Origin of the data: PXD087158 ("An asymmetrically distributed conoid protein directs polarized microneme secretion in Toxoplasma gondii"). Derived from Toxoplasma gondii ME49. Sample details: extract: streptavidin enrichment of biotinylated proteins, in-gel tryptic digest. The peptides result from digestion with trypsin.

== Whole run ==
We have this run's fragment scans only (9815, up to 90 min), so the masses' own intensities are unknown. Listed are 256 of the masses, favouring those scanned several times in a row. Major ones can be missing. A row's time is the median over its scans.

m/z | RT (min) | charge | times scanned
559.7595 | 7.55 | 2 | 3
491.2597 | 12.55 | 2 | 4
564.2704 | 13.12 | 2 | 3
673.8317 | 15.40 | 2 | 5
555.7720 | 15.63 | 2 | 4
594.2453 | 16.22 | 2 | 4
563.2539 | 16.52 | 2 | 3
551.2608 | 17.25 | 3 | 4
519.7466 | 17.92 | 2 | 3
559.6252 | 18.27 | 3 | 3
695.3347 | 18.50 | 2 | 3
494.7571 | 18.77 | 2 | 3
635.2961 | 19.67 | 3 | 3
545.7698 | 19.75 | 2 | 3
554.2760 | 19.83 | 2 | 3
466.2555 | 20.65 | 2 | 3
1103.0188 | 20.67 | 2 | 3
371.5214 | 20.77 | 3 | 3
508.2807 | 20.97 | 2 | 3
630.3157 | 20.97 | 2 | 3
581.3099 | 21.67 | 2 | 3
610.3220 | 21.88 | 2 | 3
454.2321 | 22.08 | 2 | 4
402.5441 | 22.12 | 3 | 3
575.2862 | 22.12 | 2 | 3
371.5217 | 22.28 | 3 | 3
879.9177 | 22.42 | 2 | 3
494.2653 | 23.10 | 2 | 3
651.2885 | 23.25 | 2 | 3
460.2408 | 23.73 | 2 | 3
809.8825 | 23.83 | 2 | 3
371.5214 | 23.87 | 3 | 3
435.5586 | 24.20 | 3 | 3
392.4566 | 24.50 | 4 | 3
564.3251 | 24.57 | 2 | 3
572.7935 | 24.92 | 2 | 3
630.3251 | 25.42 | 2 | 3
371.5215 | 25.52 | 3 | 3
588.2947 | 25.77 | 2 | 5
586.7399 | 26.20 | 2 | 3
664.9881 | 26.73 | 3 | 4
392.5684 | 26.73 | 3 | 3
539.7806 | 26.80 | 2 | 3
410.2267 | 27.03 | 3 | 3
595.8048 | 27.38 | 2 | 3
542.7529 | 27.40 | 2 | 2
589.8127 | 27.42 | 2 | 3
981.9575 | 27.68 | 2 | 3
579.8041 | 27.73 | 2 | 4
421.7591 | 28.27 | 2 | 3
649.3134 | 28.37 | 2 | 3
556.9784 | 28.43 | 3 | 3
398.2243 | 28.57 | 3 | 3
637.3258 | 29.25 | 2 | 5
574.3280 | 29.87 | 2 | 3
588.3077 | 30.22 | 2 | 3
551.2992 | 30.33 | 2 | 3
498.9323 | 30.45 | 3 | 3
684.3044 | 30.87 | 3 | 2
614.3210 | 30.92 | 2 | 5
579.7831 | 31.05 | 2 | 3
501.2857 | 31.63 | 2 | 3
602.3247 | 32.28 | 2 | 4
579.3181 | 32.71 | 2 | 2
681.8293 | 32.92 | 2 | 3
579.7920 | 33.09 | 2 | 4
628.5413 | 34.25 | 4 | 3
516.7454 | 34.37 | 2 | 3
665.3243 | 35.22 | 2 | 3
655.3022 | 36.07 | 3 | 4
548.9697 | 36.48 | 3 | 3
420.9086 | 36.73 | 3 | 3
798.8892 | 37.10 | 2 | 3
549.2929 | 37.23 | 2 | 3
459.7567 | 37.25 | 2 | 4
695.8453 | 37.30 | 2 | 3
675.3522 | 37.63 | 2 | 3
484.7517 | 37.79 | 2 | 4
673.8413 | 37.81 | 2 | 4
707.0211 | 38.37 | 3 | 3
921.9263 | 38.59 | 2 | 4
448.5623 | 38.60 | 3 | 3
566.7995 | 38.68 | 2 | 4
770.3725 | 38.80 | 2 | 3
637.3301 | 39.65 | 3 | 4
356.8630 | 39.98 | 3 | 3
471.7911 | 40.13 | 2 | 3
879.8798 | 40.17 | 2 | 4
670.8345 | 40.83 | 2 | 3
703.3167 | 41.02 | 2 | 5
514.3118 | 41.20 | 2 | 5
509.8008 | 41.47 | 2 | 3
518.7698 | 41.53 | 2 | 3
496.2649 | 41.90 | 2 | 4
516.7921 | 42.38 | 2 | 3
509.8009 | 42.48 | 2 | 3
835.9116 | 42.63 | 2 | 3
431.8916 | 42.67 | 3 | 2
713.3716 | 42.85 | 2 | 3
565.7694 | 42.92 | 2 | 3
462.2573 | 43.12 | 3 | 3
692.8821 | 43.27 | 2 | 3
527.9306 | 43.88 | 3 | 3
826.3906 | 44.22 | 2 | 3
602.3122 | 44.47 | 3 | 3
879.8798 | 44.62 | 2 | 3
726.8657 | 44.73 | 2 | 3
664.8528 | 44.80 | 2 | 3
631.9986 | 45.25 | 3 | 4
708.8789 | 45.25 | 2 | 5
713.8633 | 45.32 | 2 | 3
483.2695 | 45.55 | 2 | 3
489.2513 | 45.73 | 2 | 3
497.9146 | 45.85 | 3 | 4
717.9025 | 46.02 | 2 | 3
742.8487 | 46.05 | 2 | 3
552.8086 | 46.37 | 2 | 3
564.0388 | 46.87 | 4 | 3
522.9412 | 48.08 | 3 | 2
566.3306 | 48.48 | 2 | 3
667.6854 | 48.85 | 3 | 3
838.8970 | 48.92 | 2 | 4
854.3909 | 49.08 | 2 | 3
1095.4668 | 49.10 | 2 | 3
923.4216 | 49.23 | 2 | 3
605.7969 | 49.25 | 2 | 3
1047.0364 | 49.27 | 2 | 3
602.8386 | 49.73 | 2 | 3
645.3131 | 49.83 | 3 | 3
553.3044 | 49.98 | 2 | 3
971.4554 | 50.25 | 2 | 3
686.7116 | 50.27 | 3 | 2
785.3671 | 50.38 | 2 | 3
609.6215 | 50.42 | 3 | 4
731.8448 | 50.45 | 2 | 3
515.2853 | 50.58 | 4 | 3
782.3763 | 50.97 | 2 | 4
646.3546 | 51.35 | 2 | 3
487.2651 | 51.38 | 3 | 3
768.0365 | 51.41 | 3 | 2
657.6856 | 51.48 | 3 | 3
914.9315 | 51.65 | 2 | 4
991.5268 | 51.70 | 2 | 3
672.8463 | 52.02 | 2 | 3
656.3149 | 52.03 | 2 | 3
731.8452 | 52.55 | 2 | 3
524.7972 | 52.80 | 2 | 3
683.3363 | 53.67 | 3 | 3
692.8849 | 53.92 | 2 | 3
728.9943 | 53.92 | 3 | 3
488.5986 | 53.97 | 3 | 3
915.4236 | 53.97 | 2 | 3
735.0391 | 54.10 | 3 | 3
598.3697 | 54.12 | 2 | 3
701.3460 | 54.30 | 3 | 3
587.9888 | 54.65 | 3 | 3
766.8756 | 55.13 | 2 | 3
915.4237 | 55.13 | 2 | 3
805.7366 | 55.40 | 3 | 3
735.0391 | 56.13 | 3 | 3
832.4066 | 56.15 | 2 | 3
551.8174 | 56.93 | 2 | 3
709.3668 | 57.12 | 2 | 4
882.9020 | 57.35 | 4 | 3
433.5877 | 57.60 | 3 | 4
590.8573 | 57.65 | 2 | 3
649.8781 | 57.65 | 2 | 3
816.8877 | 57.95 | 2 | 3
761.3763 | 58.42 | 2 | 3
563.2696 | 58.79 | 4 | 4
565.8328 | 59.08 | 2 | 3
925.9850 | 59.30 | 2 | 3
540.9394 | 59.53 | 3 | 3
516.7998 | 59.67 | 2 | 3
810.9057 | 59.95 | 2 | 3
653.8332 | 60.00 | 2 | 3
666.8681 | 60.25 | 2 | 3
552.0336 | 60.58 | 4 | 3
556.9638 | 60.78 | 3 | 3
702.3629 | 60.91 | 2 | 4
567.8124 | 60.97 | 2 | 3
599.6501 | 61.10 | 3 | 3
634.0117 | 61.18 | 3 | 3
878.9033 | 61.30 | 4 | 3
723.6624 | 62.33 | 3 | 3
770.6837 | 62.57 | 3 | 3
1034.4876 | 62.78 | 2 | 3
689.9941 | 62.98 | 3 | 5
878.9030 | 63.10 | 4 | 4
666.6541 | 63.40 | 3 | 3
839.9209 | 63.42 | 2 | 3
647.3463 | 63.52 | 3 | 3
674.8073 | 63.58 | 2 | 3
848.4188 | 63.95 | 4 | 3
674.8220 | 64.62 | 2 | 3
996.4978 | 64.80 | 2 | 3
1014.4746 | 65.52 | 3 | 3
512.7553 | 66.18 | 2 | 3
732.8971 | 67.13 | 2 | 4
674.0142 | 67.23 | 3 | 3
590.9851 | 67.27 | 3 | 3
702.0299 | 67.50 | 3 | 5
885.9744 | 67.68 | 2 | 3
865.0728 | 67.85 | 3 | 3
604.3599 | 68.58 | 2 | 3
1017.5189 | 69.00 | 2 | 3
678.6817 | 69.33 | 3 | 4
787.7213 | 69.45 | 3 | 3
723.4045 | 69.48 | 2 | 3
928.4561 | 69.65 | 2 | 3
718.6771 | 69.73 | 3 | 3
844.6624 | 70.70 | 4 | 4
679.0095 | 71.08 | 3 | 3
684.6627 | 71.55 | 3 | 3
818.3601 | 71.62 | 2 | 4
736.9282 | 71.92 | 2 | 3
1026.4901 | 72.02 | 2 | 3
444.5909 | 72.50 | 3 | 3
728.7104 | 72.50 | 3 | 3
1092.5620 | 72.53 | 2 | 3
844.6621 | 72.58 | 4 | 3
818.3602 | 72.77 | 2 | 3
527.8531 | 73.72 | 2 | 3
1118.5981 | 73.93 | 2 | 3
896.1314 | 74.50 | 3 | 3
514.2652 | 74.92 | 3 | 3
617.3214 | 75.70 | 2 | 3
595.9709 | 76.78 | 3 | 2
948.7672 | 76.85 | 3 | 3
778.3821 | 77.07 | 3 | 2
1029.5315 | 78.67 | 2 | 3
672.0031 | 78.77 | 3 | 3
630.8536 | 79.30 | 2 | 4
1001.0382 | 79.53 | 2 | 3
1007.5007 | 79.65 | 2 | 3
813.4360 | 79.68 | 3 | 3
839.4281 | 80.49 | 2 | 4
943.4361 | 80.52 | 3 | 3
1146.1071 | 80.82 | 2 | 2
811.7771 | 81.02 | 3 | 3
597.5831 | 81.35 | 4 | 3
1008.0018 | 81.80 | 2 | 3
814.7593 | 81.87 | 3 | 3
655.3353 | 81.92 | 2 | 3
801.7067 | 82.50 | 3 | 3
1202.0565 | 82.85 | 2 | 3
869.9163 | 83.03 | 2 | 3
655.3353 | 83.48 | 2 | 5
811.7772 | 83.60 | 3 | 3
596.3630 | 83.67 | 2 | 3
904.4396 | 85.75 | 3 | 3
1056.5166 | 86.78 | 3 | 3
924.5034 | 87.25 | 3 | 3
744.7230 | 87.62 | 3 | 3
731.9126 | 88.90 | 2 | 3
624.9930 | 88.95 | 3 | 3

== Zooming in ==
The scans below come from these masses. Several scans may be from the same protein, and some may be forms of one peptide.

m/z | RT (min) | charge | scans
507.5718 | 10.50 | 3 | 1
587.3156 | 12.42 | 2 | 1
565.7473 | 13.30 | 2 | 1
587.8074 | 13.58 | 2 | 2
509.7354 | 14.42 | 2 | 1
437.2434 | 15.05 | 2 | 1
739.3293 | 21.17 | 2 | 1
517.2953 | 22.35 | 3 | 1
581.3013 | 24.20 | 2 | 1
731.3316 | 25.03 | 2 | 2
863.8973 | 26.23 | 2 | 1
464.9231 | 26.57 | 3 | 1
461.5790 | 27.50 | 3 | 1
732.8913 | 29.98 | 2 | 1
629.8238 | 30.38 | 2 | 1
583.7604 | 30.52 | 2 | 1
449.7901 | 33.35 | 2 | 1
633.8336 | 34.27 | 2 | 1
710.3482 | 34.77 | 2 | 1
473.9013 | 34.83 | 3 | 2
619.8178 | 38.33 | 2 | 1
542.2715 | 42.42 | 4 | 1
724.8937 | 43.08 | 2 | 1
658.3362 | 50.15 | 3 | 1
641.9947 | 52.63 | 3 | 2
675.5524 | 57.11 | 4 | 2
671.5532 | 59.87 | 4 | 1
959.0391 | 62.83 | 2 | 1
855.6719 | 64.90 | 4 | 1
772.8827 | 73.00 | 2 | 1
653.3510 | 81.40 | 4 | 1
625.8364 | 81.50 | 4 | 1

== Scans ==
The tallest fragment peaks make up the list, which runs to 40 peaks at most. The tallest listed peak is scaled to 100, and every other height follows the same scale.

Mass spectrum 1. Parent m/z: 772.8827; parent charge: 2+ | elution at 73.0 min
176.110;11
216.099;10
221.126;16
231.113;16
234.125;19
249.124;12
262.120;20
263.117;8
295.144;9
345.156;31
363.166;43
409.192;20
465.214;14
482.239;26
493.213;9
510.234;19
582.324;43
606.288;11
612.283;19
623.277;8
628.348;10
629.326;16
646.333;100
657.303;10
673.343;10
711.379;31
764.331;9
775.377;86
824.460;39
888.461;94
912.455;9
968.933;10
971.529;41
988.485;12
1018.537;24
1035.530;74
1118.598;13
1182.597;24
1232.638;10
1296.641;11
Top hit: FTNFFLEPLM(ox)NR - 99%
Source protein: Glucose-6-phosphate 1-dehydrogenase (TGME49_294200, A0A125YWK7)
Ion assignments: 646.333 is y5, 775.377 is y6 +E, 888.461 is y7 +L, 1035.530 is y8 +F, 1182.597 is y9 +F, 1296.641 is y10 +N, 249.124 is b2 +FT, 363.166 is b3 +N, 510.234 is b4 +F, 657.303 is b5 +F, 711.379 is y6-64, 824.460 is y7-64, 971.529 is y8-64, 1118.598 is y9-64, 1232.638 is y10-64, 231.113 is b2-18, 345.156 is b3-18, 493.213 is b4-17, 221.126 is a2, 482.239 is a4, 216.099 is int(TN), 234.125 is int(NF-28), 262.120 is int(NF), 295.144 is int(FF)

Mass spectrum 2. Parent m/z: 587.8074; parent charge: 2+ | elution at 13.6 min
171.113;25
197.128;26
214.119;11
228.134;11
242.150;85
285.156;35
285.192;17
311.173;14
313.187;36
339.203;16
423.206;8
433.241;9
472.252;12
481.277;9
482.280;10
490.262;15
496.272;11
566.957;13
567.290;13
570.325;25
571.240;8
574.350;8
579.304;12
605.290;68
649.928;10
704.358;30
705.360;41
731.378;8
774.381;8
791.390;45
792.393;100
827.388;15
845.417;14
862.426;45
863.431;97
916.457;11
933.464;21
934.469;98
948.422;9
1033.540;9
Top hit: AAVAASVN(deam)GTQGK - 99%
Source protein: Glucose-6-phosphate 1-dehydrogenase (TGME49_294200, A0A125YWK7)
Ion assignments: 433.241 is y4, 490.262 is y5 +G, 605.290 is y6 +N(deam), 704.358 is y7 +V, 791.390 is y8 +S, 862.426 is y9 +A, 933.464 is y10 +A, 242.150 is b3 +AAV, 313.187 is b4 +A, 570.325 is b7 +ASV, 472.252 is y5-18, 423.206 is y9-17(2+), 285.192 is a4

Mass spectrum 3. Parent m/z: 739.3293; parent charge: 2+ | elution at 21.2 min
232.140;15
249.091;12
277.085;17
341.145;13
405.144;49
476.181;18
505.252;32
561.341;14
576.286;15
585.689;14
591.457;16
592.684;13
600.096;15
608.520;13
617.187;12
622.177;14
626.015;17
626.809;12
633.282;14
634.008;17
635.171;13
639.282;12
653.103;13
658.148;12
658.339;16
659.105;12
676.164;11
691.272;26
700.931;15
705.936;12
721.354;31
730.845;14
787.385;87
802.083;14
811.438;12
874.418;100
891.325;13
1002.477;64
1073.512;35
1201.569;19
Top hit: M(ox)EQAQSPNASWGR - 99%
Source protein: Glucose-6-phosphate 1-dehydrogenase (TGME49_294200, A0A125YWK7)
Ion assignments: 232.140 is y2 +GR, 505.252 is y4 +SW, 576.286 is y5 +A, 787.385 is y7 +PN, 874.418 is y8 +S, 1002.477 is y9 +Q, 1073.512 is y10 +A, 1201.569 is y11 +Q, 277.085 is b2 +M(ox)E, 405.144 is b3 +Q, 476.181 is b4 +A, 691.272 is b6 +QS, 341.145 is b3-64, 249.091 is a2

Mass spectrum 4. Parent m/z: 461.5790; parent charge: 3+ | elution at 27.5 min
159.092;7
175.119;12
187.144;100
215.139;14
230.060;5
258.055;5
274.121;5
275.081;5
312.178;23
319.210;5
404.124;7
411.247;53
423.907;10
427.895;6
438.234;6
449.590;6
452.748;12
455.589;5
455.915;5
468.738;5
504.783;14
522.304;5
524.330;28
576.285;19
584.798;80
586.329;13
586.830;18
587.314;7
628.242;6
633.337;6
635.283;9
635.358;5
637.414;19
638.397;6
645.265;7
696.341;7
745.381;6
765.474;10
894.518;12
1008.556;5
Top hit: TLC(cam)NEQLIVHR - 99%
Source protein: Leucine rich repeat protein (TGME49_313370, A0A125YQX7)
Ion assignments: 175.119 is y1 +R, 312.178 is y2 +H, 411.247 is y3 +V, 524.330 is y4 +I, 637.414 is y5 +L, 319.210 is y5(2+), 765.474 is y6 +Q, 894.518 is y7 +E, 1008.556 is y8 +N, 504.783 is y8(2+), 584.798 is y9(2+) +C(cam), 427.895 is y10(3+) +L, 215.139 is b2 +TL, 576.285 is y9-17(2+), 187.144 is a2, 274.121 is int(LC(cam)), 275.081 is int(C(cam)N), 404.124 is int(C(cam)NE)

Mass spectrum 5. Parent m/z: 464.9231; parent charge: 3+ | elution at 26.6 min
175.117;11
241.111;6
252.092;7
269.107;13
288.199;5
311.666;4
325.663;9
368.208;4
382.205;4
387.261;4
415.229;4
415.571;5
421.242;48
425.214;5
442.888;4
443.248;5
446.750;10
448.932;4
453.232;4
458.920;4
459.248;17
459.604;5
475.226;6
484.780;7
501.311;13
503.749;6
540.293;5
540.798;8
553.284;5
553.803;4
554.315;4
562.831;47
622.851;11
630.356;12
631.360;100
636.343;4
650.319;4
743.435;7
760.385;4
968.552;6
Top hit: MHRPQLENVLR - 99%
Source protein: Glucose-6-phosphate 1-dehydrogenase (TGME49_294200, A0A125YWK7)
Ion assignments: 175.117 is y1 +R, 288.199 is y2 +L, 501.311 is y4 +NV, 630.356 is y5 +E, 743.435 is y6 +L, 968.552 is y8 +PQ, 484.780 is y8(2+), 562.831 is y9(2+) +R, 631.360 is y10(2+) +H, 421.242 is y10(3+), 269.107 is b2 +MH, 650.319 is b5 +RPQ, 325.663 is b5(2+), 382.205 is b6(2+) +L, 503.749 is b8(2+) +EN, 553.284 is b9(2+) +V, 554.315 is y9-17(2+), 622.851 is y10-17(2+), 241.111 is a2, 458.920 is p-18(3+), 459.248 is p-17(3+)

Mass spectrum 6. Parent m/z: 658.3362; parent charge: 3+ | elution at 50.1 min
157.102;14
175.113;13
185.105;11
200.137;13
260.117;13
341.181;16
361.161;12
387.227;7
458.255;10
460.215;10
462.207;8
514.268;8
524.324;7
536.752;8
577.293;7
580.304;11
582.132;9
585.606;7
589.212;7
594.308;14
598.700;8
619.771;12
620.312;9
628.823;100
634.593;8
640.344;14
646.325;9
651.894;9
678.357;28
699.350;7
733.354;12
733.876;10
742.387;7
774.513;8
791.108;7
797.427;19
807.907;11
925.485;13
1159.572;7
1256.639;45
Top hit: GVTTMQVPSFQGTDHVIR - 90%
Source protein: Pyruvate kinase (PYKI, A0A125YPV4)
Ion assignments: 797.427 is y7, 925.485 is y8 +Q, 1256.639 is y11 +PSF, 628.823 is y11(2+), 678.357 is y12(2+) +V, 742.387 is y13(2+) +Q, 807.907 is y14(2+) +M, 620.312 is y11-17(2+), 733.876 is y13-17(2+), 341.181 is b4-18, 699.350 is b7-18

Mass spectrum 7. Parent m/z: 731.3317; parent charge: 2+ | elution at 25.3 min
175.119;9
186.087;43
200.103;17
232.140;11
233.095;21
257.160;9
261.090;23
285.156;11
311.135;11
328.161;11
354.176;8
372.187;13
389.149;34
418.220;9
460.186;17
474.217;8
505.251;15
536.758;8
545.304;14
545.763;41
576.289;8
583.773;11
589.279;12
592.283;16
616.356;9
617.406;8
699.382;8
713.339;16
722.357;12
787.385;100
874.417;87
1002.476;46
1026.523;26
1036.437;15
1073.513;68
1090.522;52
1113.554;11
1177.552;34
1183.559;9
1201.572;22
Compared with scan 3, this peptide measures about 16.00 Da lighter. Recurring here: scan 3's y2, y4, y5, y7, y8, y9, y10 and y11. Shifted by that mass: that scan's b2 to 261.090, b3 to 389.149, b4 to 460.186.
Top hit: MEQAQSPNASWGR - 99%
Source protein: Glucose-6-phosphate 1-dehydrogenase (TGME49_294200, A0A125YWK7)
Ion assignments: 175.119 is y1 +R, 232.140 is y2 +G, 418.220 is y3 +W, 505.251 is y4 +S, 576.289 is y5 +A, 787.385 is y7 +PN, 874.417 is y8 +S, 1002.476 is y9 +Q, 1073.513 is y10 +A, 1201.572 is y11 +Q, 261.090 is b2 +ME, 389.149 is b3 +Q, 460.186 is b4 +A, 1183.559 is y11-18, 592.283 is y11-18(2+), 233.095 is a2, 186.087 is int(NA), 200.103 is int(QA), 328.161 is int(QAQ)

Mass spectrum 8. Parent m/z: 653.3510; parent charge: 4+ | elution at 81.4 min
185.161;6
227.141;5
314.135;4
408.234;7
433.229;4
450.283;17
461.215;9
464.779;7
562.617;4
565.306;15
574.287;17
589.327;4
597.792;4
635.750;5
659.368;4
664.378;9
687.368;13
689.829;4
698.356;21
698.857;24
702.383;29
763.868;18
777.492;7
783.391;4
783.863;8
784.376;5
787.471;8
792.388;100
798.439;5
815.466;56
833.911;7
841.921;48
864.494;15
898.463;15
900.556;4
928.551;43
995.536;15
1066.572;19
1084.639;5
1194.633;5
Top hit: KLPESFLIVGMSNQAMSLVDFRK - 99%
Source protein: Glucose-6-phosphate 1-dehydrogenase (TGME49_294200, A0A125YWK7)
Ion assignments: 450.283 is y3 +FRK, 565.306 is y4 +D, 664.378 is y5 +V, 864.494 is y7 +SL, 995.536 is y8 +M, 1066.572 is y9 +A, 1194.633 is y10 +Q, 698.356 is y12(2+) +SN, 792.388 is y14(2+) +GM, 841.921 is y15(2+) +V, 898.463 is y16(2+) +I, 702.383 is b6, 815.466 is b7 +L, 408.234 is b7(2+), 928.551 is b8 +I, 464.779 is b8(2+), 1084.639 is b10 +VG, 798.439 is b7-17, 787.471 is a7, 900.556 is a8, 314.135 is int(PES), 574.287 is int(PESFL), 687.368 is int(PESFLI), 698.857 is y12(2+) 13C

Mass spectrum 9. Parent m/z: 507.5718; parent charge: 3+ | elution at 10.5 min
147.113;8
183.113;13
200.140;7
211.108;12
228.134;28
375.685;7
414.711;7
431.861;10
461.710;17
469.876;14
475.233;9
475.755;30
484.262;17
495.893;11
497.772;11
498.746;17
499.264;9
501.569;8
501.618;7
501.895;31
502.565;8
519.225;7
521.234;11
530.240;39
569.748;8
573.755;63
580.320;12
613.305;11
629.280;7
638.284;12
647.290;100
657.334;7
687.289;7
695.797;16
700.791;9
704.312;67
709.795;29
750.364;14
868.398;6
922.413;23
Top hit: LNFSHGDHETHAR - 99%
Source protein: Pyruvate kinase (PYKI, A0A125YPV4)
Ion assignments: 484.262 is y4, 613.305 is y5 +E, 750.364 is y6 +H, 375.685 is y6(2+), 922.413 is y8 +GD, 461.710 is y8(2+), 530.240 is y9(2+) +H, 573.755 is y10(2+) +S, 647.290 is y11(2+) +F, 431.861 is y11(3+), 704.312 is y12(2+) +N, 469.876 is y12(3+), 228.134 is b2 +LN, 519.225 is b9(2+), 569.748 is b10(2+) +T, 638.284 is b11(2+) +H, 521.234 is y9-18(2+), 695.797 is y12-17(2+), 211.108 is b2-17, 200.140 is a2, 501.569 is p-18(3+), 501.895 is p-17(3+)

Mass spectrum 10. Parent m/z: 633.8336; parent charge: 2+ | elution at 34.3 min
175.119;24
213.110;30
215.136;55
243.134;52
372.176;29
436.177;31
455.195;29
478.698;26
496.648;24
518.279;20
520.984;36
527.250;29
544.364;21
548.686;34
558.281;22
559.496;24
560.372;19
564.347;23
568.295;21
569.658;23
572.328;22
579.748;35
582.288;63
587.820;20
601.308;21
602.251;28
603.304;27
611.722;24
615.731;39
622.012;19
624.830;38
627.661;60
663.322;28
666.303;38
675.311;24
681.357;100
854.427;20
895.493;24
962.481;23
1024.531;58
Top hit: LEETIVGQYSK - 90%
Source protein: Glucose-6-phosphate 1-dehydrogenase (TGME49_294200, A0A125YWK7)
Ion assignments: 582.288 is y5, 681.357 is y6 +V, 895.493 is y8 +TI, 1024.531 is y9 +E, 243.134 is b2 +LE, 372.176 is b3 +E, 568.295 is b5-18, 215.136 is a2, 624.830 is p-18(2+)

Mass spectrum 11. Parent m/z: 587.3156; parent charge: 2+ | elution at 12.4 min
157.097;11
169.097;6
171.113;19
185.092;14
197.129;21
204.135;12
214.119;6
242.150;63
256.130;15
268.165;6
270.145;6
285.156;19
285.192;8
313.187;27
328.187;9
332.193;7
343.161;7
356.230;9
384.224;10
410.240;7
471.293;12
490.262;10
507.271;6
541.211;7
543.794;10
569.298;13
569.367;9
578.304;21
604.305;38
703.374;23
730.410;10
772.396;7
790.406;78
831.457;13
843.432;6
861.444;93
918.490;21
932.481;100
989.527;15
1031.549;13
Against scan 2, this peptide measures about 0.98 Da lighter. The peaks in common include that scan's b3, b4 and y5. Moved by the same mass: that scan's y6 to 604.305, y7 to 703.374, y8 to 790.406, y9 to 861.444, y10 to 932.481.
Top hit: AAVAASVNGTQGK - 99%
Source protein: Glucose-6-phosphate 1-dehydrogenase (TGME49_294200, A0A125YWK7)
Ion assignments: 204.135 is y2 +GK, 332.193 is y3 +Q, 490.262 is y5 +GT, 604.305 is y6 +N, 703.374 is y7 +V, 790.406 is y8 +S, 861.444 is y9 +A, 932.481 is y10 +A, 1031.549 is y11 +V, 242.150 is b3 +AAV, 313.187 is b4 +A, 384.224 is b5 +A, 772.396 is y8-18, 843.432 is y9-18, 507.271 is y11-18(2+), 285.192 is a4, 356.230 is a5, 578.304 is p-18(2+), 171.113 is int(AV), 214.119 is int(VN)

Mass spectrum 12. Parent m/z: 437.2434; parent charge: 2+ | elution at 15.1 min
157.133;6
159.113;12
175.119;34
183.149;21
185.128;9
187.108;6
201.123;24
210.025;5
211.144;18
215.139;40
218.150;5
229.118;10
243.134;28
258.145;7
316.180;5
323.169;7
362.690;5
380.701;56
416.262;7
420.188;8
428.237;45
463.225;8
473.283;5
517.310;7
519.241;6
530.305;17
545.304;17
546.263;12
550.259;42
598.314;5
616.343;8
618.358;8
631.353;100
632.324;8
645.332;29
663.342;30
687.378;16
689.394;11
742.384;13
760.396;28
Top hit: LPLSSSGGR - 95%
Source protein: Leucine rich repeat protein (TGME49_313370, A0A125YQX7)
Ion assignments: 175.119 is y1 +R, 463.225 is y5, 550.259 is y6 +S, 663.342 is y7 +L, 760.396 is y8 +P, 380.701 is y8(2+), 211.144 is b2 +LP, 645.332 is y7-18, 323.169 is y7-18(2+), 742.384 is y8-18, 183.149 is a2, 428.237 is p-18(2+), 201.123 is int(LS)
Probably mixed in: LETGGLQR (2+, m/z 437.24): 243.134 is b2, 416.262 is y3, 473.283 is y4, 530.305 is y5, 631.353 is y6

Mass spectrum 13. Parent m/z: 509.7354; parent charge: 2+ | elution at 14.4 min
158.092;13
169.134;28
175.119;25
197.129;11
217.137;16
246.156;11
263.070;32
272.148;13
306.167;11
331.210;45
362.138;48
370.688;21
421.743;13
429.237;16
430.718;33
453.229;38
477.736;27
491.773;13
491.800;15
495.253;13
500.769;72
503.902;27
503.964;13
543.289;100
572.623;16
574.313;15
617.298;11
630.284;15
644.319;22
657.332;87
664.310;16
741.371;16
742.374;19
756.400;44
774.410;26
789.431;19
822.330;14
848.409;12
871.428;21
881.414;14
Top hit: M(ox)DVNPDGVR - 99%
Source protein: Glucose-6-phosphate 1-dehydrogenase (TGME49_294200, A0A125YWK7)
Ion assignments: 175.119 is y1 +R, 331.210 is y3 +GV, 543.289 is y5 +PD, 272.148 is y5(2+), 657.332 is y6 +N, 756.400 is y7 +V, 871.428 is y8 +D, 263.070 is b2 +M(ox)D, 362.138 is b3 +V, 158.092 is y1-17, 477.736 is p-64(2+)

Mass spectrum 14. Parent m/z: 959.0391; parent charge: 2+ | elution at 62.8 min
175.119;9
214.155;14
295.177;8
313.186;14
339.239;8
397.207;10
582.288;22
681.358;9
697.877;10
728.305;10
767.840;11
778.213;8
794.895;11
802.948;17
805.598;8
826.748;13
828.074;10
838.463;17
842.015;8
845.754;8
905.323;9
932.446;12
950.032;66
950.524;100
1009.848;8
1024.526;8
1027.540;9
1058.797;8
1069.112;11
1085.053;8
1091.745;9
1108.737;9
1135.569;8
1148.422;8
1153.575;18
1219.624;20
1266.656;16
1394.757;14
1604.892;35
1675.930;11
Against scan 10, this peptide measures about 650.41 Da heavier. Shared peaks include that scan's y5, y6 and y9.
Top hit: QIAPIKLEETIVGQYSK - 99%
Source protein: Glucose-6-phosphate 1-dehydrogenase (TGME49_294200, A0A125YWK7)
Ion assignments: 397.207 is y3 +YSK, 582.288 is y5 +GQ, 681.358 is y6 +V, 1024.526 is y9 +ETI, 1153.575 is y10 +E, 1266.656 is y11 +L, 1394.757 is y12 +K, 697.877 is y12(2+), 1604.892 is y14 +PI, 802.948 is y14(2+), 1675.930 is y15 +A, 838.463 is y15(2+), 313.186 is b3 +QIA, 1135.569 is y10-18, 295.177 is b3-18, 214.155 is a2, 950.032 is p-18(2+), 950.524 is p-17(2+), 339.239 is int(PIK)

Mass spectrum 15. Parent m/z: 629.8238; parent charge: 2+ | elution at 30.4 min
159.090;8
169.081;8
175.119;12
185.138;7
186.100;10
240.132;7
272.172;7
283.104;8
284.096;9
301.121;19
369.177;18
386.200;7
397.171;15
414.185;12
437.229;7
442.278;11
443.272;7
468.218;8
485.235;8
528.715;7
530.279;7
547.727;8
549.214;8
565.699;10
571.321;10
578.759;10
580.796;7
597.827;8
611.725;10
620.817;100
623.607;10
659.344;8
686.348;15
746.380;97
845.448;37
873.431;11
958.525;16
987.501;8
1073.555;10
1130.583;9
Top hit: QGDLVSENAGLR - 99%
Source protein: Leucine rich repeat protein (TGME49_313370, A0A125YQX7)
Ion assignments: 175.119 is y1 +R, 659.344 is y6, 746.380 is y7 +S, 845.448 is y8 +V, 958.525 is y9 +L, 1073.555 is y10 +D, 1130.583 is y11 +G, 283.104 is b3-18, 397.171 is b4-17, 620.817 is p-18(2+)

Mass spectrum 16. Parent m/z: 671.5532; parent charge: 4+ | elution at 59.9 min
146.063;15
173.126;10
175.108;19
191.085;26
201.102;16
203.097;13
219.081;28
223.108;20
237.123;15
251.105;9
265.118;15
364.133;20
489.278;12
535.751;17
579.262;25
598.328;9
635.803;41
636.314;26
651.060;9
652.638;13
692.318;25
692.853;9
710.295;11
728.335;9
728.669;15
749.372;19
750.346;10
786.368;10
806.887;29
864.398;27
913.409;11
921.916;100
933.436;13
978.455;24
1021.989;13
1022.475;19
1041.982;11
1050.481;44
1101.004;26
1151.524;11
Top hit: MSYTTGSIDDDNILSHFC(cam)HNISR - 99%
Source protein: Glucose-6-phosphate 1-dehydrogenase (TGME49_294200, A0A125YWK7)
Ion assignments: 489.278 is y4, 786.368 is y6 +C(cam)H, 933.436 is y7 +F, 535.751 is y8(2+) +H, 579.262 is y9(2+) +S, 635.803 is y10(2+) +L, 749.372 is y12(2+) +NI, 806.887 is y13(2+) +D, 864.398 is y14(2+) +D, 921.916 is y15(2+) +D, 978.455 is y16(2+) +I, 652.638 is y16(3+), 1050.481 is y18(2+) +GS, 1101.004 is y19(2+) +T, 1151.524 is y20(2+) +T, 219.081 is b2 +MS, 364.133 is b3-18, 191.085 is a2, 223.108 is int(SY-28), 237.123 is int(YT-28), 251.105 is int(SY), 265.118 is int(YT)

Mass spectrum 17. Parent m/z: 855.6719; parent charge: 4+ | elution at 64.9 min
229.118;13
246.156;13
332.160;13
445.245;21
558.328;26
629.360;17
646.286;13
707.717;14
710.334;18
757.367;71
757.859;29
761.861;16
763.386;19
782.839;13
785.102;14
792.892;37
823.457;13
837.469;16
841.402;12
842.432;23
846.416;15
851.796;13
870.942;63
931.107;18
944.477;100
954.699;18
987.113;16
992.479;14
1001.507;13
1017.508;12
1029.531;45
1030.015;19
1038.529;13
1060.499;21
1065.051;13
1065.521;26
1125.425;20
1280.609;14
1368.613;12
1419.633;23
Top hit: SPFLLASGSSDDNAGLFGVAPHTLGPHAGSSPEAR - 90%
Source protein: Leucine rich repeat protein (TGME49_313370, A0A125YQX7)
Ion assignments: 246.156 is y2 +AR, 792.892 is y16(2+), 842.432 is y17(2+) +V, 870.942 is y18(2+) +G, 944.477 is y19(2+) +F, 1029.531 is y21(2+) +GL, 1065.051 is y22(2+) +A, 1280.609 is y26(2+), 931.107 is y29(3+) +SGS, 992.479 is y31(3+) +LA, 332.160 is b3 +SPF, 445.245 is b4 +L, 558.328 is b5 +L, 629.360 is b6 +A, 1419.633 is b15

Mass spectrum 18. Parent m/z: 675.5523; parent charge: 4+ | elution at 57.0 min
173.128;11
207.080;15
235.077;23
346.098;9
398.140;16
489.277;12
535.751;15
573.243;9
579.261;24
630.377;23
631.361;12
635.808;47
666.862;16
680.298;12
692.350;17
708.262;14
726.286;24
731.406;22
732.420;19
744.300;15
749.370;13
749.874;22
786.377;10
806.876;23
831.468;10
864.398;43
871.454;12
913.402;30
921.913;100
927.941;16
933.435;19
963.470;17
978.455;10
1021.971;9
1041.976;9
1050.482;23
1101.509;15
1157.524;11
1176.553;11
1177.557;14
Compared with scan 16, this peptide measures about 16.00 Da heavier. The peaks in common include scan 16's y8(2+), y9(2+), y10(2+), y12(2+), y14(2+), y15(2+), y16(2+) and y18(2+). Moved by the same mass: that scan's b2 to 235.077.
Top hit: M(ox)SYTTGSIDDDNILSHFC(cam)HNISR - 99%
Source protein: Glucose-6-phosphate 1-dehydrogenase (TGME49_294200, A0A125YWK7)
Ion assignments: 489.277 is y4, 933.435 is y7 +FC(cam)H, 535.751 is y8(2+) +H, 1157.524 is y9 +S, 579.261 is y9(2+), 635.808 is y10(2+) +L, 692.350 is y11(2+) +I, 749.370 is y12(2+) +N, 864.398 is y14(2+) +DD, 921.913 is y15(2+) +D, 978.455 is y16(2+) +I, 1021.971 is y17(2+) +S, 1050.482 is y18(2+) +G, 235.077 is b2 +M(ox)S, 398.140 is b3 +Y, 913.402 is y15-17(2+), 1041.976 is y18-17(2+), 207.080 is a2, 749.874 is y12(2+) 13C

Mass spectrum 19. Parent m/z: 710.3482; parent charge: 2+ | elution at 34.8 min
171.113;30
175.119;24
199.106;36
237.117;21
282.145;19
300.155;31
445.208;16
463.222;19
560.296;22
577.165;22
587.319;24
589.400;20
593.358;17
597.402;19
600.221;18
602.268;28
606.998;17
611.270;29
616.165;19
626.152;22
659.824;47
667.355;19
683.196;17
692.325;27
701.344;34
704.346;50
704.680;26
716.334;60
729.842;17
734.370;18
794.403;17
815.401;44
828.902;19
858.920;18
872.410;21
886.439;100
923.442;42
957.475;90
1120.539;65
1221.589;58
Top hit: TPTYAAVC(cam)MHIR - 99%
Source protein: Glucose-6-phosphate 1-dehydrogenase (TGME49_294200, A0A125YWK7)
Ion assignments: 175.119 is y1 +R, 716.334 is y5, 815.401 is y6 +V, 886.439 is y7 +A, 957.475 is y8 +A, 1120.539 is y9 +Y, 1221.589 is y10 +T, 659.824 is y11(2+) +P, 199.106 is b2 +TP, 300.155 is b3 +T, 463.222 is b4 +Y, 282.145 is b3-18, 445.208 is b4-18, 171.113 is a2, 701.344 is p-18(2+)

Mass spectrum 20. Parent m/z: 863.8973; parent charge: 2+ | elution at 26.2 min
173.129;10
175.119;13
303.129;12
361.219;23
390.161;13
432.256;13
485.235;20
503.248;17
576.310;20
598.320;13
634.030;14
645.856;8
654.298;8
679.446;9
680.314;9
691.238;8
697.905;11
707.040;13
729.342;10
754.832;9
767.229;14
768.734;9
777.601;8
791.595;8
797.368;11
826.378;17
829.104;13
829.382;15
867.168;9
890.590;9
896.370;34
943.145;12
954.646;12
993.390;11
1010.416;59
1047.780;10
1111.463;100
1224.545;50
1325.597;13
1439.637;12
Top hit: ISSNTLTNC(cam)C(cam)GSASVR - 99%
Source protein: Uncharacterized protein (TGME49_286550, S8FBI3)
Ion assignments: 175.119 is y1 +R, 361.219 is y3 +SV, 432.256 is y4 +A, 576.310 is y6 +GS, 896.370 is y8 +C(cam)C(cam), 1010.416 is y9 +N, 1111.463 is y10 +T, 1224.545 is y11 +L, 1325.597 is y12 +T, 1439.637 is y13 +N, 503.248 is b5, 993.390 is y9-17, 654.298 is y12-18(2+), 754.832 is y14-18(2+), 485.235 is b5-18, 598.320 is b6-18, 173.129 is a2, 303.129 is int(SNT), 390.161 is int(SSNT)

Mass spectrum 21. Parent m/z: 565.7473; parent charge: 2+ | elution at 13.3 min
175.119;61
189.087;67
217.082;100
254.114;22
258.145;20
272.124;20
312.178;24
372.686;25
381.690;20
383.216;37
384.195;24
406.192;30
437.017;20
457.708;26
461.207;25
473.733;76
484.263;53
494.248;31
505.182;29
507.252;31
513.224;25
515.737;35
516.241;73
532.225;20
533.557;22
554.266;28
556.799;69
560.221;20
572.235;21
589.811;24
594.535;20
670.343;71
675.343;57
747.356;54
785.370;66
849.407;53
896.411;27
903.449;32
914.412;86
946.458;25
Top hit: SEEDWTAHR - 99%
Source protein: Pyruvate kinase (PYKI, A0A125YPV4)
Ion assignments: 175.119 is y1 +R, 312.178 is y2 +H, 383.216 is y3 +A, 484.263 is y4 +T, 670.343 is y5 +W, 785.370 is y6 +D, 914.412 is y7 +E, 457.708 is y7(2+), 217.082 is b2 +SE, 513.224 is y8-18(2+), 189.087 is a2

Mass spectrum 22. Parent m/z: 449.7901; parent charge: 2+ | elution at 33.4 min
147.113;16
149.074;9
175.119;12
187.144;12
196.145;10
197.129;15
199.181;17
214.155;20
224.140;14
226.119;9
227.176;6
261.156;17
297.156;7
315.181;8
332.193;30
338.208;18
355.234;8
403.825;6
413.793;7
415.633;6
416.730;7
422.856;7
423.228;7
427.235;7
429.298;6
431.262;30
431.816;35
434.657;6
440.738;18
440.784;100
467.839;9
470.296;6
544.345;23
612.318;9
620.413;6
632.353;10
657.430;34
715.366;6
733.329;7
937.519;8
Top hit: QLLLVANK - 99%
Source protein: Leucine rich repeat protein (TGME49_313370, A0A125YQX7)
Ion assignments: 147.113 is y1 +K, 261.156 is y2 +N, 332.193 is y3 +A, 431.262 is y4 +V, 544.345 is y5 +L, 657.430 is y6 +L, 355.234 is b3 +QLL, 224.140 is b2-18, 338.208 is b3-17, 620.413 is b6-18, 214.155 is a2, 440.784 is p-18(2+), 199.181 is int(LL-28), 227.176 is int(LL)

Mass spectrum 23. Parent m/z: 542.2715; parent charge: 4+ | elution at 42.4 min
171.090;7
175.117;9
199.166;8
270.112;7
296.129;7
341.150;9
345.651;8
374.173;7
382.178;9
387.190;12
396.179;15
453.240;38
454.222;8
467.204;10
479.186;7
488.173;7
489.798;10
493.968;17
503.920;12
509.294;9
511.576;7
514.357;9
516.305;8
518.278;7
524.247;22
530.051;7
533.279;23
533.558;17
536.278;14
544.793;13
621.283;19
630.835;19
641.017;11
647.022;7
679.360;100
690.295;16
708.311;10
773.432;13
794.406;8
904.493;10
Top hit: SAHGGGPGSTPGDALMKEDLLR - 90%
Source protein: Leucine rich repeat protein (TGME49_313370, A0A125YQX7)
Ion assignments: 175.117 is y1 +R, 516.305 is y4 +DLL, 904.493 is y7 +MKE, 509.294 is y8(2+) +L, 630.835 is y11(2+) +GDA, 679.360 is y12(2+) +P, 453.240 is y12(3+), 467.204 is b6, 621.283 is b8 +PG, 708.311 is b9 +S, 690.295 is b9-18, 345.651 is b9-18(2+), 396.179 is b10-18(2+)

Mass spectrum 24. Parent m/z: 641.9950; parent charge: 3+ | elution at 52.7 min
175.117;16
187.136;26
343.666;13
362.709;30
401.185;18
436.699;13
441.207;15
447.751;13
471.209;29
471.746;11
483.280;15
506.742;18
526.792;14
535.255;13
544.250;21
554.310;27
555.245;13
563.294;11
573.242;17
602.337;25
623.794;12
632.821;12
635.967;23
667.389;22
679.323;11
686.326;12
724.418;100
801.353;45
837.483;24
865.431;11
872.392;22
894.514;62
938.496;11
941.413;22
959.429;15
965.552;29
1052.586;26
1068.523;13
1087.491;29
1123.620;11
Top hit: HGGFSSLDASAGLGLLHER - 99%
Source protein: Leucine rich repeat protein (TGME49_313370, A0A125YQX7)
Ion assignments: 175.117 is y1 +R, 554.310 is y4 +LHE, 667.389 is y5 +L, 724.418 is y6 +G, 362.709 is y6(2+), 837.483 is y7 +L, 894.514 is y8 +G, 965.552 is y9 +A, 483.280 is y9(2+), 1052.586 is y10 +S, 526.792 is y10(2+), 1123.620 is y11 +A, 573.242 is b6, 686.326 is b7 +L, 343.666 is b7(2+), 801.353 is b8 +D, 401.185 is b8(2+), 872.392 is b9 +A, 436.699 is b9(2+), 959.429 is b10 +S, 1087.491 is b12 +AG, 544.250 is b12(2+), 941.413 is b10-18, 471.209 is b10-18(2+)

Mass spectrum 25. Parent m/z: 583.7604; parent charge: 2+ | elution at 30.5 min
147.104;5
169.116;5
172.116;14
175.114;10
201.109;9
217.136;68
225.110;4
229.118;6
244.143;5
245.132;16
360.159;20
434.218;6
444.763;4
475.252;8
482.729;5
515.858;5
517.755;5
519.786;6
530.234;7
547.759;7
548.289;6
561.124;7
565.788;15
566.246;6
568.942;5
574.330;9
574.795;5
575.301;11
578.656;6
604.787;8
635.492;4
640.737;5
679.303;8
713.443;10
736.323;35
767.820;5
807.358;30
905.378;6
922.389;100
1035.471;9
Top hit: MIDAGMNVC(cam)R - 99%
Source protein: Pyruvate kinase (PYKI, A0A125YPV4)
Ion assignments: 434.218 is y3 +VC(cam)R, 679.303 is y5 +MN, 736.323 is y6 +G, 807.358 is y7 +A, 922.389 is y8 +D, 1035.471 is y9 +I, 245.132 is b2 +MI, 360.159 is b3 +D, 217.136 is a2, 229.118 is int(ID)

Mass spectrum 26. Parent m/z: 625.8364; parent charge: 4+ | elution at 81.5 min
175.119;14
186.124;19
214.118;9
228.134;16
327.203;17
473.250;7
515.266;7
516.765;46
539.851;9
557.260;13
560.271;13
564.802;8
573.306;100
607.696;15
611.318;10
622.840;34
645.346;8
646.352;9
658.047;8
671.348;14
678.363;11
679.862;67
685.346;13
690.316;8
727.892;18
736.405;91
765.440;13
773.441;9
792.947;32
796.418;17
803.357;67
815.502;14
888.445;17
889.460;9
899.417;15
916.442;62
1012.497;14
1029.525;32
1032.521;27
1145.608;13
Top hit: IPDAYENLLLNVLSGDKSHFVR - 99%
Source protein: Glucose-6-phosphate 1-dehydrogenase (TGME49_294200, A0A125YWK7)
Ion assignments: 175.119 is y1 +R, 645.346 is y5, 773.441 is y6 +K, 473.250 is y8(2+) +GD, 1032.521 is y9 +S, 516.765 is y9(2+), 1145.608 is y10 +L, 573.306 is y10(2+), 622.840 is y11(2+) +V, 679.862 is y12(2+) +N, 736.405 is y13(2+) +L, 792.947 is y14(2+) +L, 796.418 is y21(3+), 560.271 is b5, 803.357 is b7 +EN, 916.442 is b8 +L, 1029.525 is b9 +L, 671.348 is y12-17(2+), 727.892 is y13-17(2+), 899.417 is b8-17, 1012.497 is b9-17, 888.445 is a8, 186.124 is int(NV-28), 214.118 is int(NV), 228.134 is int(NL), 327.203 is int(LNV)

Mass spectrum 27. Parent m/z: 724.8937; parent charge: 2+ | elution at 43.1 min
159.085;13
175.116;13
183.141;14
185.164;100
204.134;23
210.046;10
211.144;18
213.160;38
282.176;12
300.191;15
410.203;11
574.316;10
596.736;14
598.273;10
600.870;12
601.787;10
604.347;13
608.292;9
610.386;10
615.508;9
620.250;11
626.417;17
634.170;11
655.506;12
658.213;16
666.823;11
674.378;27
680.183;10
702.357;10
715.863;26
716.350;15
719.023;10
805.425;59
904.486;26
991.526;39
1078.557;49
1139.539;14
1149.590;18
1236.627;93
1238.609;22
Top hit: LVSASSVMTQQLGK - 99%
Source protein: Pyruvate kinase (PYKI, A0A125YPV4)
Ion assignments: 204.134 is y2 +GK, 674.378 is y6, 805.425 is y7 +M, 904.486 is y8 +V, 991.526 is y9 +S, 1078.557 is y10 +S, 1149.590 is y11 +A, 1236.627 is y12 +S, 213.160 is b2 +LV, 300.191 is b3 +S, 185.164 is a2

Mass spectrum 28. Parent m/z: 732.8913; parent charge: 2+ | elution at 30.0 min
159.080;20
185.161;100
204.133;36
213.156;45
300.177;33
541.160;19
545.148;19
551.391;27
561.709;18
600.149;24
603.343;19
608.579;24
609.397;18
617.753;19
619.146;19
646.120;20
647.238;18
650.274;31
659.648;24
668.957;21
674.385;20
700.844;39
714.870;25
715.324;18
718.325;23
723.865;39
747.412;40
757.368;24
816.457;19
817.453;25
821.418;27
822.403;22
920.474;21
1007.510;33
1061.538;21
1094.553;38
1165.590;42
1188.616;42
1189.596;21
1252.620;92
Compared with scan 27, the neutral mass is about 16.00 Da heavier. The peaks in common include that scan's b2, y2 and y6. Shifted by that mass: scan 27's y7 to 821.418, y8 to 920.474, y9 to 1007.510, y10 to 1094.553, y11 to 1165.590.
Top hit: LVSASSVM(ox)TQQLGK - 99%
Source protein: Pyruvate kinase (PYKI, A0A125YPV4)
Ion assignments: 204.133 is y2 +GK, 674.385 is y6, 821.418 is y7 +M(ox), 920.474 is y8 +V, 1007.510 is y9 +S, 1094.553 is y10 +S, 1165.590 is y11 +A, 1252.620 is y12 +S, 213.156 is b2 +LV, 1188.616 is y12-64

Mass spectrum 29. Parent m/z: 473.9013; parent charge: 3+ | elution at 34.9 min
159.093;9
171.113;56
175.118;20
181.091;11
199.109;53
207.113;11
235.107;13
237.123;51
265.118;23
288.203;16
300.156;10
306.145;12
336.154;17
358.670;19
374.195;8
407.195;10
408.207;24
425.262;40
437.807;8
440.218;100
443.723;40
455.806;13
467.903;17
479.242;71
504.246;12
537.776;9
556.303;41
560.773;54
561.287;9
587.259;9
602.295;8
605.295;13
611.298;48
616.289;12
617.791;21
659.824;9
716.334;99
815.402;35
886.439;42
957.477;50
The same neutral mass as scan 19, at another charge and at about the same time. The peaks in common include that scan's b2, b3, y1, y5, y6, y7, y8 and y11(2+).
Top hit: TPTYAAVC(cam)MHIR - 99%
Source protein: Glucose-6-phosphate 1-dehydrogenase (TGME49_294200, A0A125YWK7)
Ion assignments: 175.118 is y1 +R, 288.203 is y2 +I, 425.262 is y3 +H, 556.303 is y4 +M, 716.334 is y5 +C(cam), 358.670 is y5(2+), 815.402 is y6 +V, 408.207 is y6(2+), 886.439 is y7 +A, 443.723 is y7(2+), 957.477 is y8 +A, 479.242 is y8(2+), 560.773 is y9(2+) +Y, 611.298 is y10(2+) +T, 659.824 is y11(2+) +P, 440.218 is y11(3+), 199.109 is b2 +TP, 300.156 is b3 +T, 605.295 is b6 +YAA, 602.295 is y10-18(2+), 171.113 is a2, 467.903 is p-18(3+), 207.113 is int(YA-28), 235.107 is int(YA), 237.123 is int(TY-28), 265.118 is int(TY), 306.145 is int(YAA), 336.154 is int(TYA), 407.195 is int(TYAA), 504.246 is int(PTYAA)

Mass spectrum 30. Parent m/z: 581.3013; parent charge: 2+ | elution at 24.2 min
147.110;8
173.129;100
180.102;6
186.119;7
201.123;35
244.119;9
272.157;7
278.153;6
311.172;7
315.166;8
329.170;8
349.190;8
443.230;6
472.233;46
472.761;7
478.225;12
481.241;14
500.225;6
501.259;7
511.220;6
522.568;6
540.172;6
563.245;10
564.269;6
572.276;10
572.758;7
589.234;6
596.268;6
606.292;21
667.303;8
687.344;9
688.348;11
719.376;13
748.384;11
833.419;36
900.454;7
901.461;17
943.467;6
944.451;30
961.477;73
Top hit: TVQNIQEAMK - 99%
Source protein: Pyruvate kinase (PYKI, A0A125YPV4)
Ion assignments: 147.110 is y1 +K, 278.153 is y2 +M, 349.190 is y3 +A, 606.292 is y5 +QE, 719.376 is y6 +I, 833.419 is y7 +N, 961.477 is y8 +Q, 481.241 is y8(2+), 201.123 is b2 +TV, 943.467 is y8-18, 944.451 is y8-17, 472.233 is y8-18(2+), 311.172 is b3-18, 173.129 is a2

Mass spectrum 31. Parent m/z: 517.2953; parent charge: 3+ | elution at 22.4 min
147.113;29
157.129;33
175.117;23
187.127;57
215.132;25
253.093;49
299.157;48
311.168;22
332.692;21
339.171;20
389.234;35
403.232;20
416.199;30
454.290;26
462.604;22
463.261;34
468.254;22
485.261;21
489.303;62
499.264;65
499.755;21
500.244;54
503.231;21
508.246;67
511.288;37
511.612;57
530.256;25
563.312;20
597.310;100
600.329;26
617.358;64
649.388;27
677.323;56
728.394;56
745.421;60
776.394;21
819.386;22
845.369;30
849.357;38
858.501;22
Top hit: DHKPITLQQGATLK - 90%
Source protein: Pyruvate kinase (PYKI, A0A125YPV4)
Ion assignments: 147.113 is y1 +K, 489.303 is y5, 617.358 is y6 +Q, 745.421 is y7 +Q, 858.501 is y8 +L, 649.388 is y12(2+), 253.093 is b2 +DH, 403.232 is b7(2+), 600.329 is y6-17, 728.394 is y7-17, 511.288 is p-18(3+)

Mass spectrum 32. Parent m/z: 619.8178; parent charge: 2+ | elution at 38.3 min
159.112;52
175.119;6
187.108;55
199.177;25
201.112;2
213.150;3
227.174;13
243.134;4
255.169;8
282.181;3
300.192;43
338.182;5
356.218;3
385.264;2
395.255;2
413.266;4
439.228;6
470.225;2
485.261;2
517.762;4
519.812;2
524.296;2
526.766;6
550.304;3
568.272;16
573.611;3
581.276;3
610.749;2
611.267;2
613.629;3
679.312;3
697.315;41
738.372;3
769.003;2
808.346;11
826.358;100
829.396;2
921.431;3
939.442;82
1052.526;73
Top hit: SVLLEEETYR - 99%
Source protein: Glucose-6-phosphate 1-dehydrogenase (TGME49_294200, A0A125YWK7)
Ion assignments: 175.119 is y1 +R, 338.182 is y2 +Y, 439.228 is y3 +T, 568.272 is y4 +E, 697.315 is y5 +E, 826.358 is y6 +E, 939.442 is y7 +L, 470.225 is y7(2+), 1052.526 is y8 +L, 526.766 is y8(2+), 187.108 is b2 +SV, 300.192 is b3 +L, 808.346 is y6-18, 921.431 is y7-18, 517.762 is y8-18(2+), 282.181 is b3-18, 159.112 is a2, 227.174 is int(LL), 243.134 is int(LE), 356.218 is int(LLE), 485.261 is int(LLEE)

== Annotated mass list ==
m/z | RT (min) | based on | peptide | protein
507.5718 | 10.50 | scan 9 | LNFSHGDHETHAR | PYKI
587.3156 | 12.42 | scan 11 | AAVAASVNGTQGK | Glucose-6-phosphate 1-dehydrogenase (A0A125YWK7)
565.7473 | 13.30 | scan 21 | SEEDWTAHR | PYKI
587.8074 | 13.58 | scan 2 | AAVAASVN(deam)GTQGK | Glucose-6-phosphate 1-dehydrogenase (A0A125YWK7)
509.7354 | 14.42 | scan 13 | M(ox)DVNPDGVR | Glucose-6-phosphate 1-dehydrogenase (A0A125YWK7)
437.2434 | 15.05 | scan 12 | LPLSSSGGR | Leucine rich repeat protein (A0A125YQX7)
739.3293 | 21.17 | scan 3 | M(ox)EQAQSPNASWGR | Glucose-6-phosphate 1-dehydrogenase (A0A125YWK7)
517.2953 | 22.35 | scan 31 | DHKPITLQQGATLK | PYKI
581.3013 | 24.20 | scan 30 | TVQNIQEAMK | PYKI
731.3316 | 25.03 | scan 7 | MEQAQSPNASWGR | Glucose-6-phosphate 1-dehydrogenase (A0A125YWK7)
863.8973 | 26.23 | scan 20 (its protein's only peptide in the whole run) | ISSNTLTNC(cam)C(cam)GSASVR | Uncharacterized protein (S8FBI3) (rests on one peptide)
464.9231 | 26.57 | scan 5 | MHRPQLENVLR | Glucose-6-phosphate 1-dehydrogenase (A0A125YWK7)
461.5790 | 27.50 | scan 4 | TLC(cam)NEQLIVHR | Leucine rich repeat protein (A0A125YQX7)
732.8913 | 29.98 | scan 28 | LVSASSVM(ox)TQQLGK | PYKI
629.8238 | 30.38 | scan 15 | QGDLVSENAGLR | Leucine rich repeat protein (A0A125YQX7)
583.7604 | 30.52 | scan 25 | MIDAGMNVC(cam)R | PYKI
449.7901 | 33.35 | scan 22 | QLLLVANK | Leucine rich repeat protein (A0A125YQX7)
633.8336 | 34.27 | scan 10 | LEETIVGQYSK | Glucose-6-phosphate 1-dehydrogenase (A0A125YWK7)
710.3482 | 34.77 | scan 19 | TPTYAAVC(cam)MHIR | Glucose-6-phosphate 1-dehydrogenase (A0A125YWK7)
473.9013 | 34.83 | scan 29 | TPTYAAVC(cam)MHIR | Glucose-6-phosphate 1-dehydrogenase (A0A125YWK7)
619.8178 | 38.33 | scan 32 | SVLLEEETYR | Glucose-6-phosphate 1-dehydrogenase (A0A125YWK7)
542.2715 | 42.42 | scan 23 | SAHGGGPGSTPGDALMKEDLLR | Leucine rich repeat protein (A0A125YQX7)
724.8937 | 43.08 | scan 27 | LVSASSVMTQQLGK | PYKI
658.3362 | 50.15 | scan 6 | GVTTMQVPSFQGTDHVIR | PYKI
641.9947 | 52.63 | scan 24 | HGGFSSLDASAGLGLLHER | Leucine rich repeat protein (A0A125YQX7)
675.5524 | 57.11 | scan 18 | M(ox)SYTTGSIDDDNILSHFC(cam)HNISR | Glucose-6-phosphate 1-dehydrogenase (A0A125YWK7)
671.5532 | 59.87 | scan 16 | MSYTTGSIDDDNILSHFC(cam)HNISR | Glucose-6-phosphate 1-dehydrogenase (A0A125YWK7)
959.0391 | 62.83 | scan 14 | QIAPIKLEETIVGQYSK | Glucose-6-phosphate 1-dehydrogenase (A0A125YWK7)
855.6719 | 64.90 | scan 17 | SPFLLASGSSDDNAGLFGVAPHTLGPHAGSSPEAR | Leucine rich repeat protein (A0A125YQX7)
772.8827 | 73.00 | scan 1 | FTNFFLEPLM(ox)NR | Glucose-6-phosphate 1-dehydrogenase (A0A125YWK7)
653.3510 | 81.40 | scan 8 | KLPESFLIVGMSNQAMSLVDFRK | Glucose-6-phosphate 1-dehydrogenase (A0A125YWK7)
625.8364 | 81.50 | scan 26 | IPDAYENLLLNVLSGDKSHFVR | Glucose-6-phosphate 1-dehydrogenase (A0A125YWK7)

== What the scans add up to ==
- Scans 1, 2, 3, 5, 7, 8, 10, 11, 13, 14, 16, 18, 19, 26, 29 and 32: 12 peptides of Glucose-6-phosphate 1-dehydrogenase (TGME49_294200, A0A125YWK7). These scans cover residues 84-117, 136-171, 224-233, 251-262, 329-345, 366-377, 455-485 and 529-541 of its 560 residues.
- Scans 4, 12, 15, 17, 22, 23 and 24: 7 peptides of Leucine rich repeat protein (TGME49_313370, A0A125YQX7). These scans cover residues 342-350, 690-700, 1055-1066, 1083-1101, 1272-1306, 1420-1441 and 1452-1459 of its 1687 residues.
- Scans 6, 9, 21, 25, 27, 28, 30 and 31: 7 peptides of Pyruvate kinase (PYKI, A0A125YPV4). These scans cover residues 22-35, 49-57, 77-109, 134-147 and 473-490 of its 531 residues.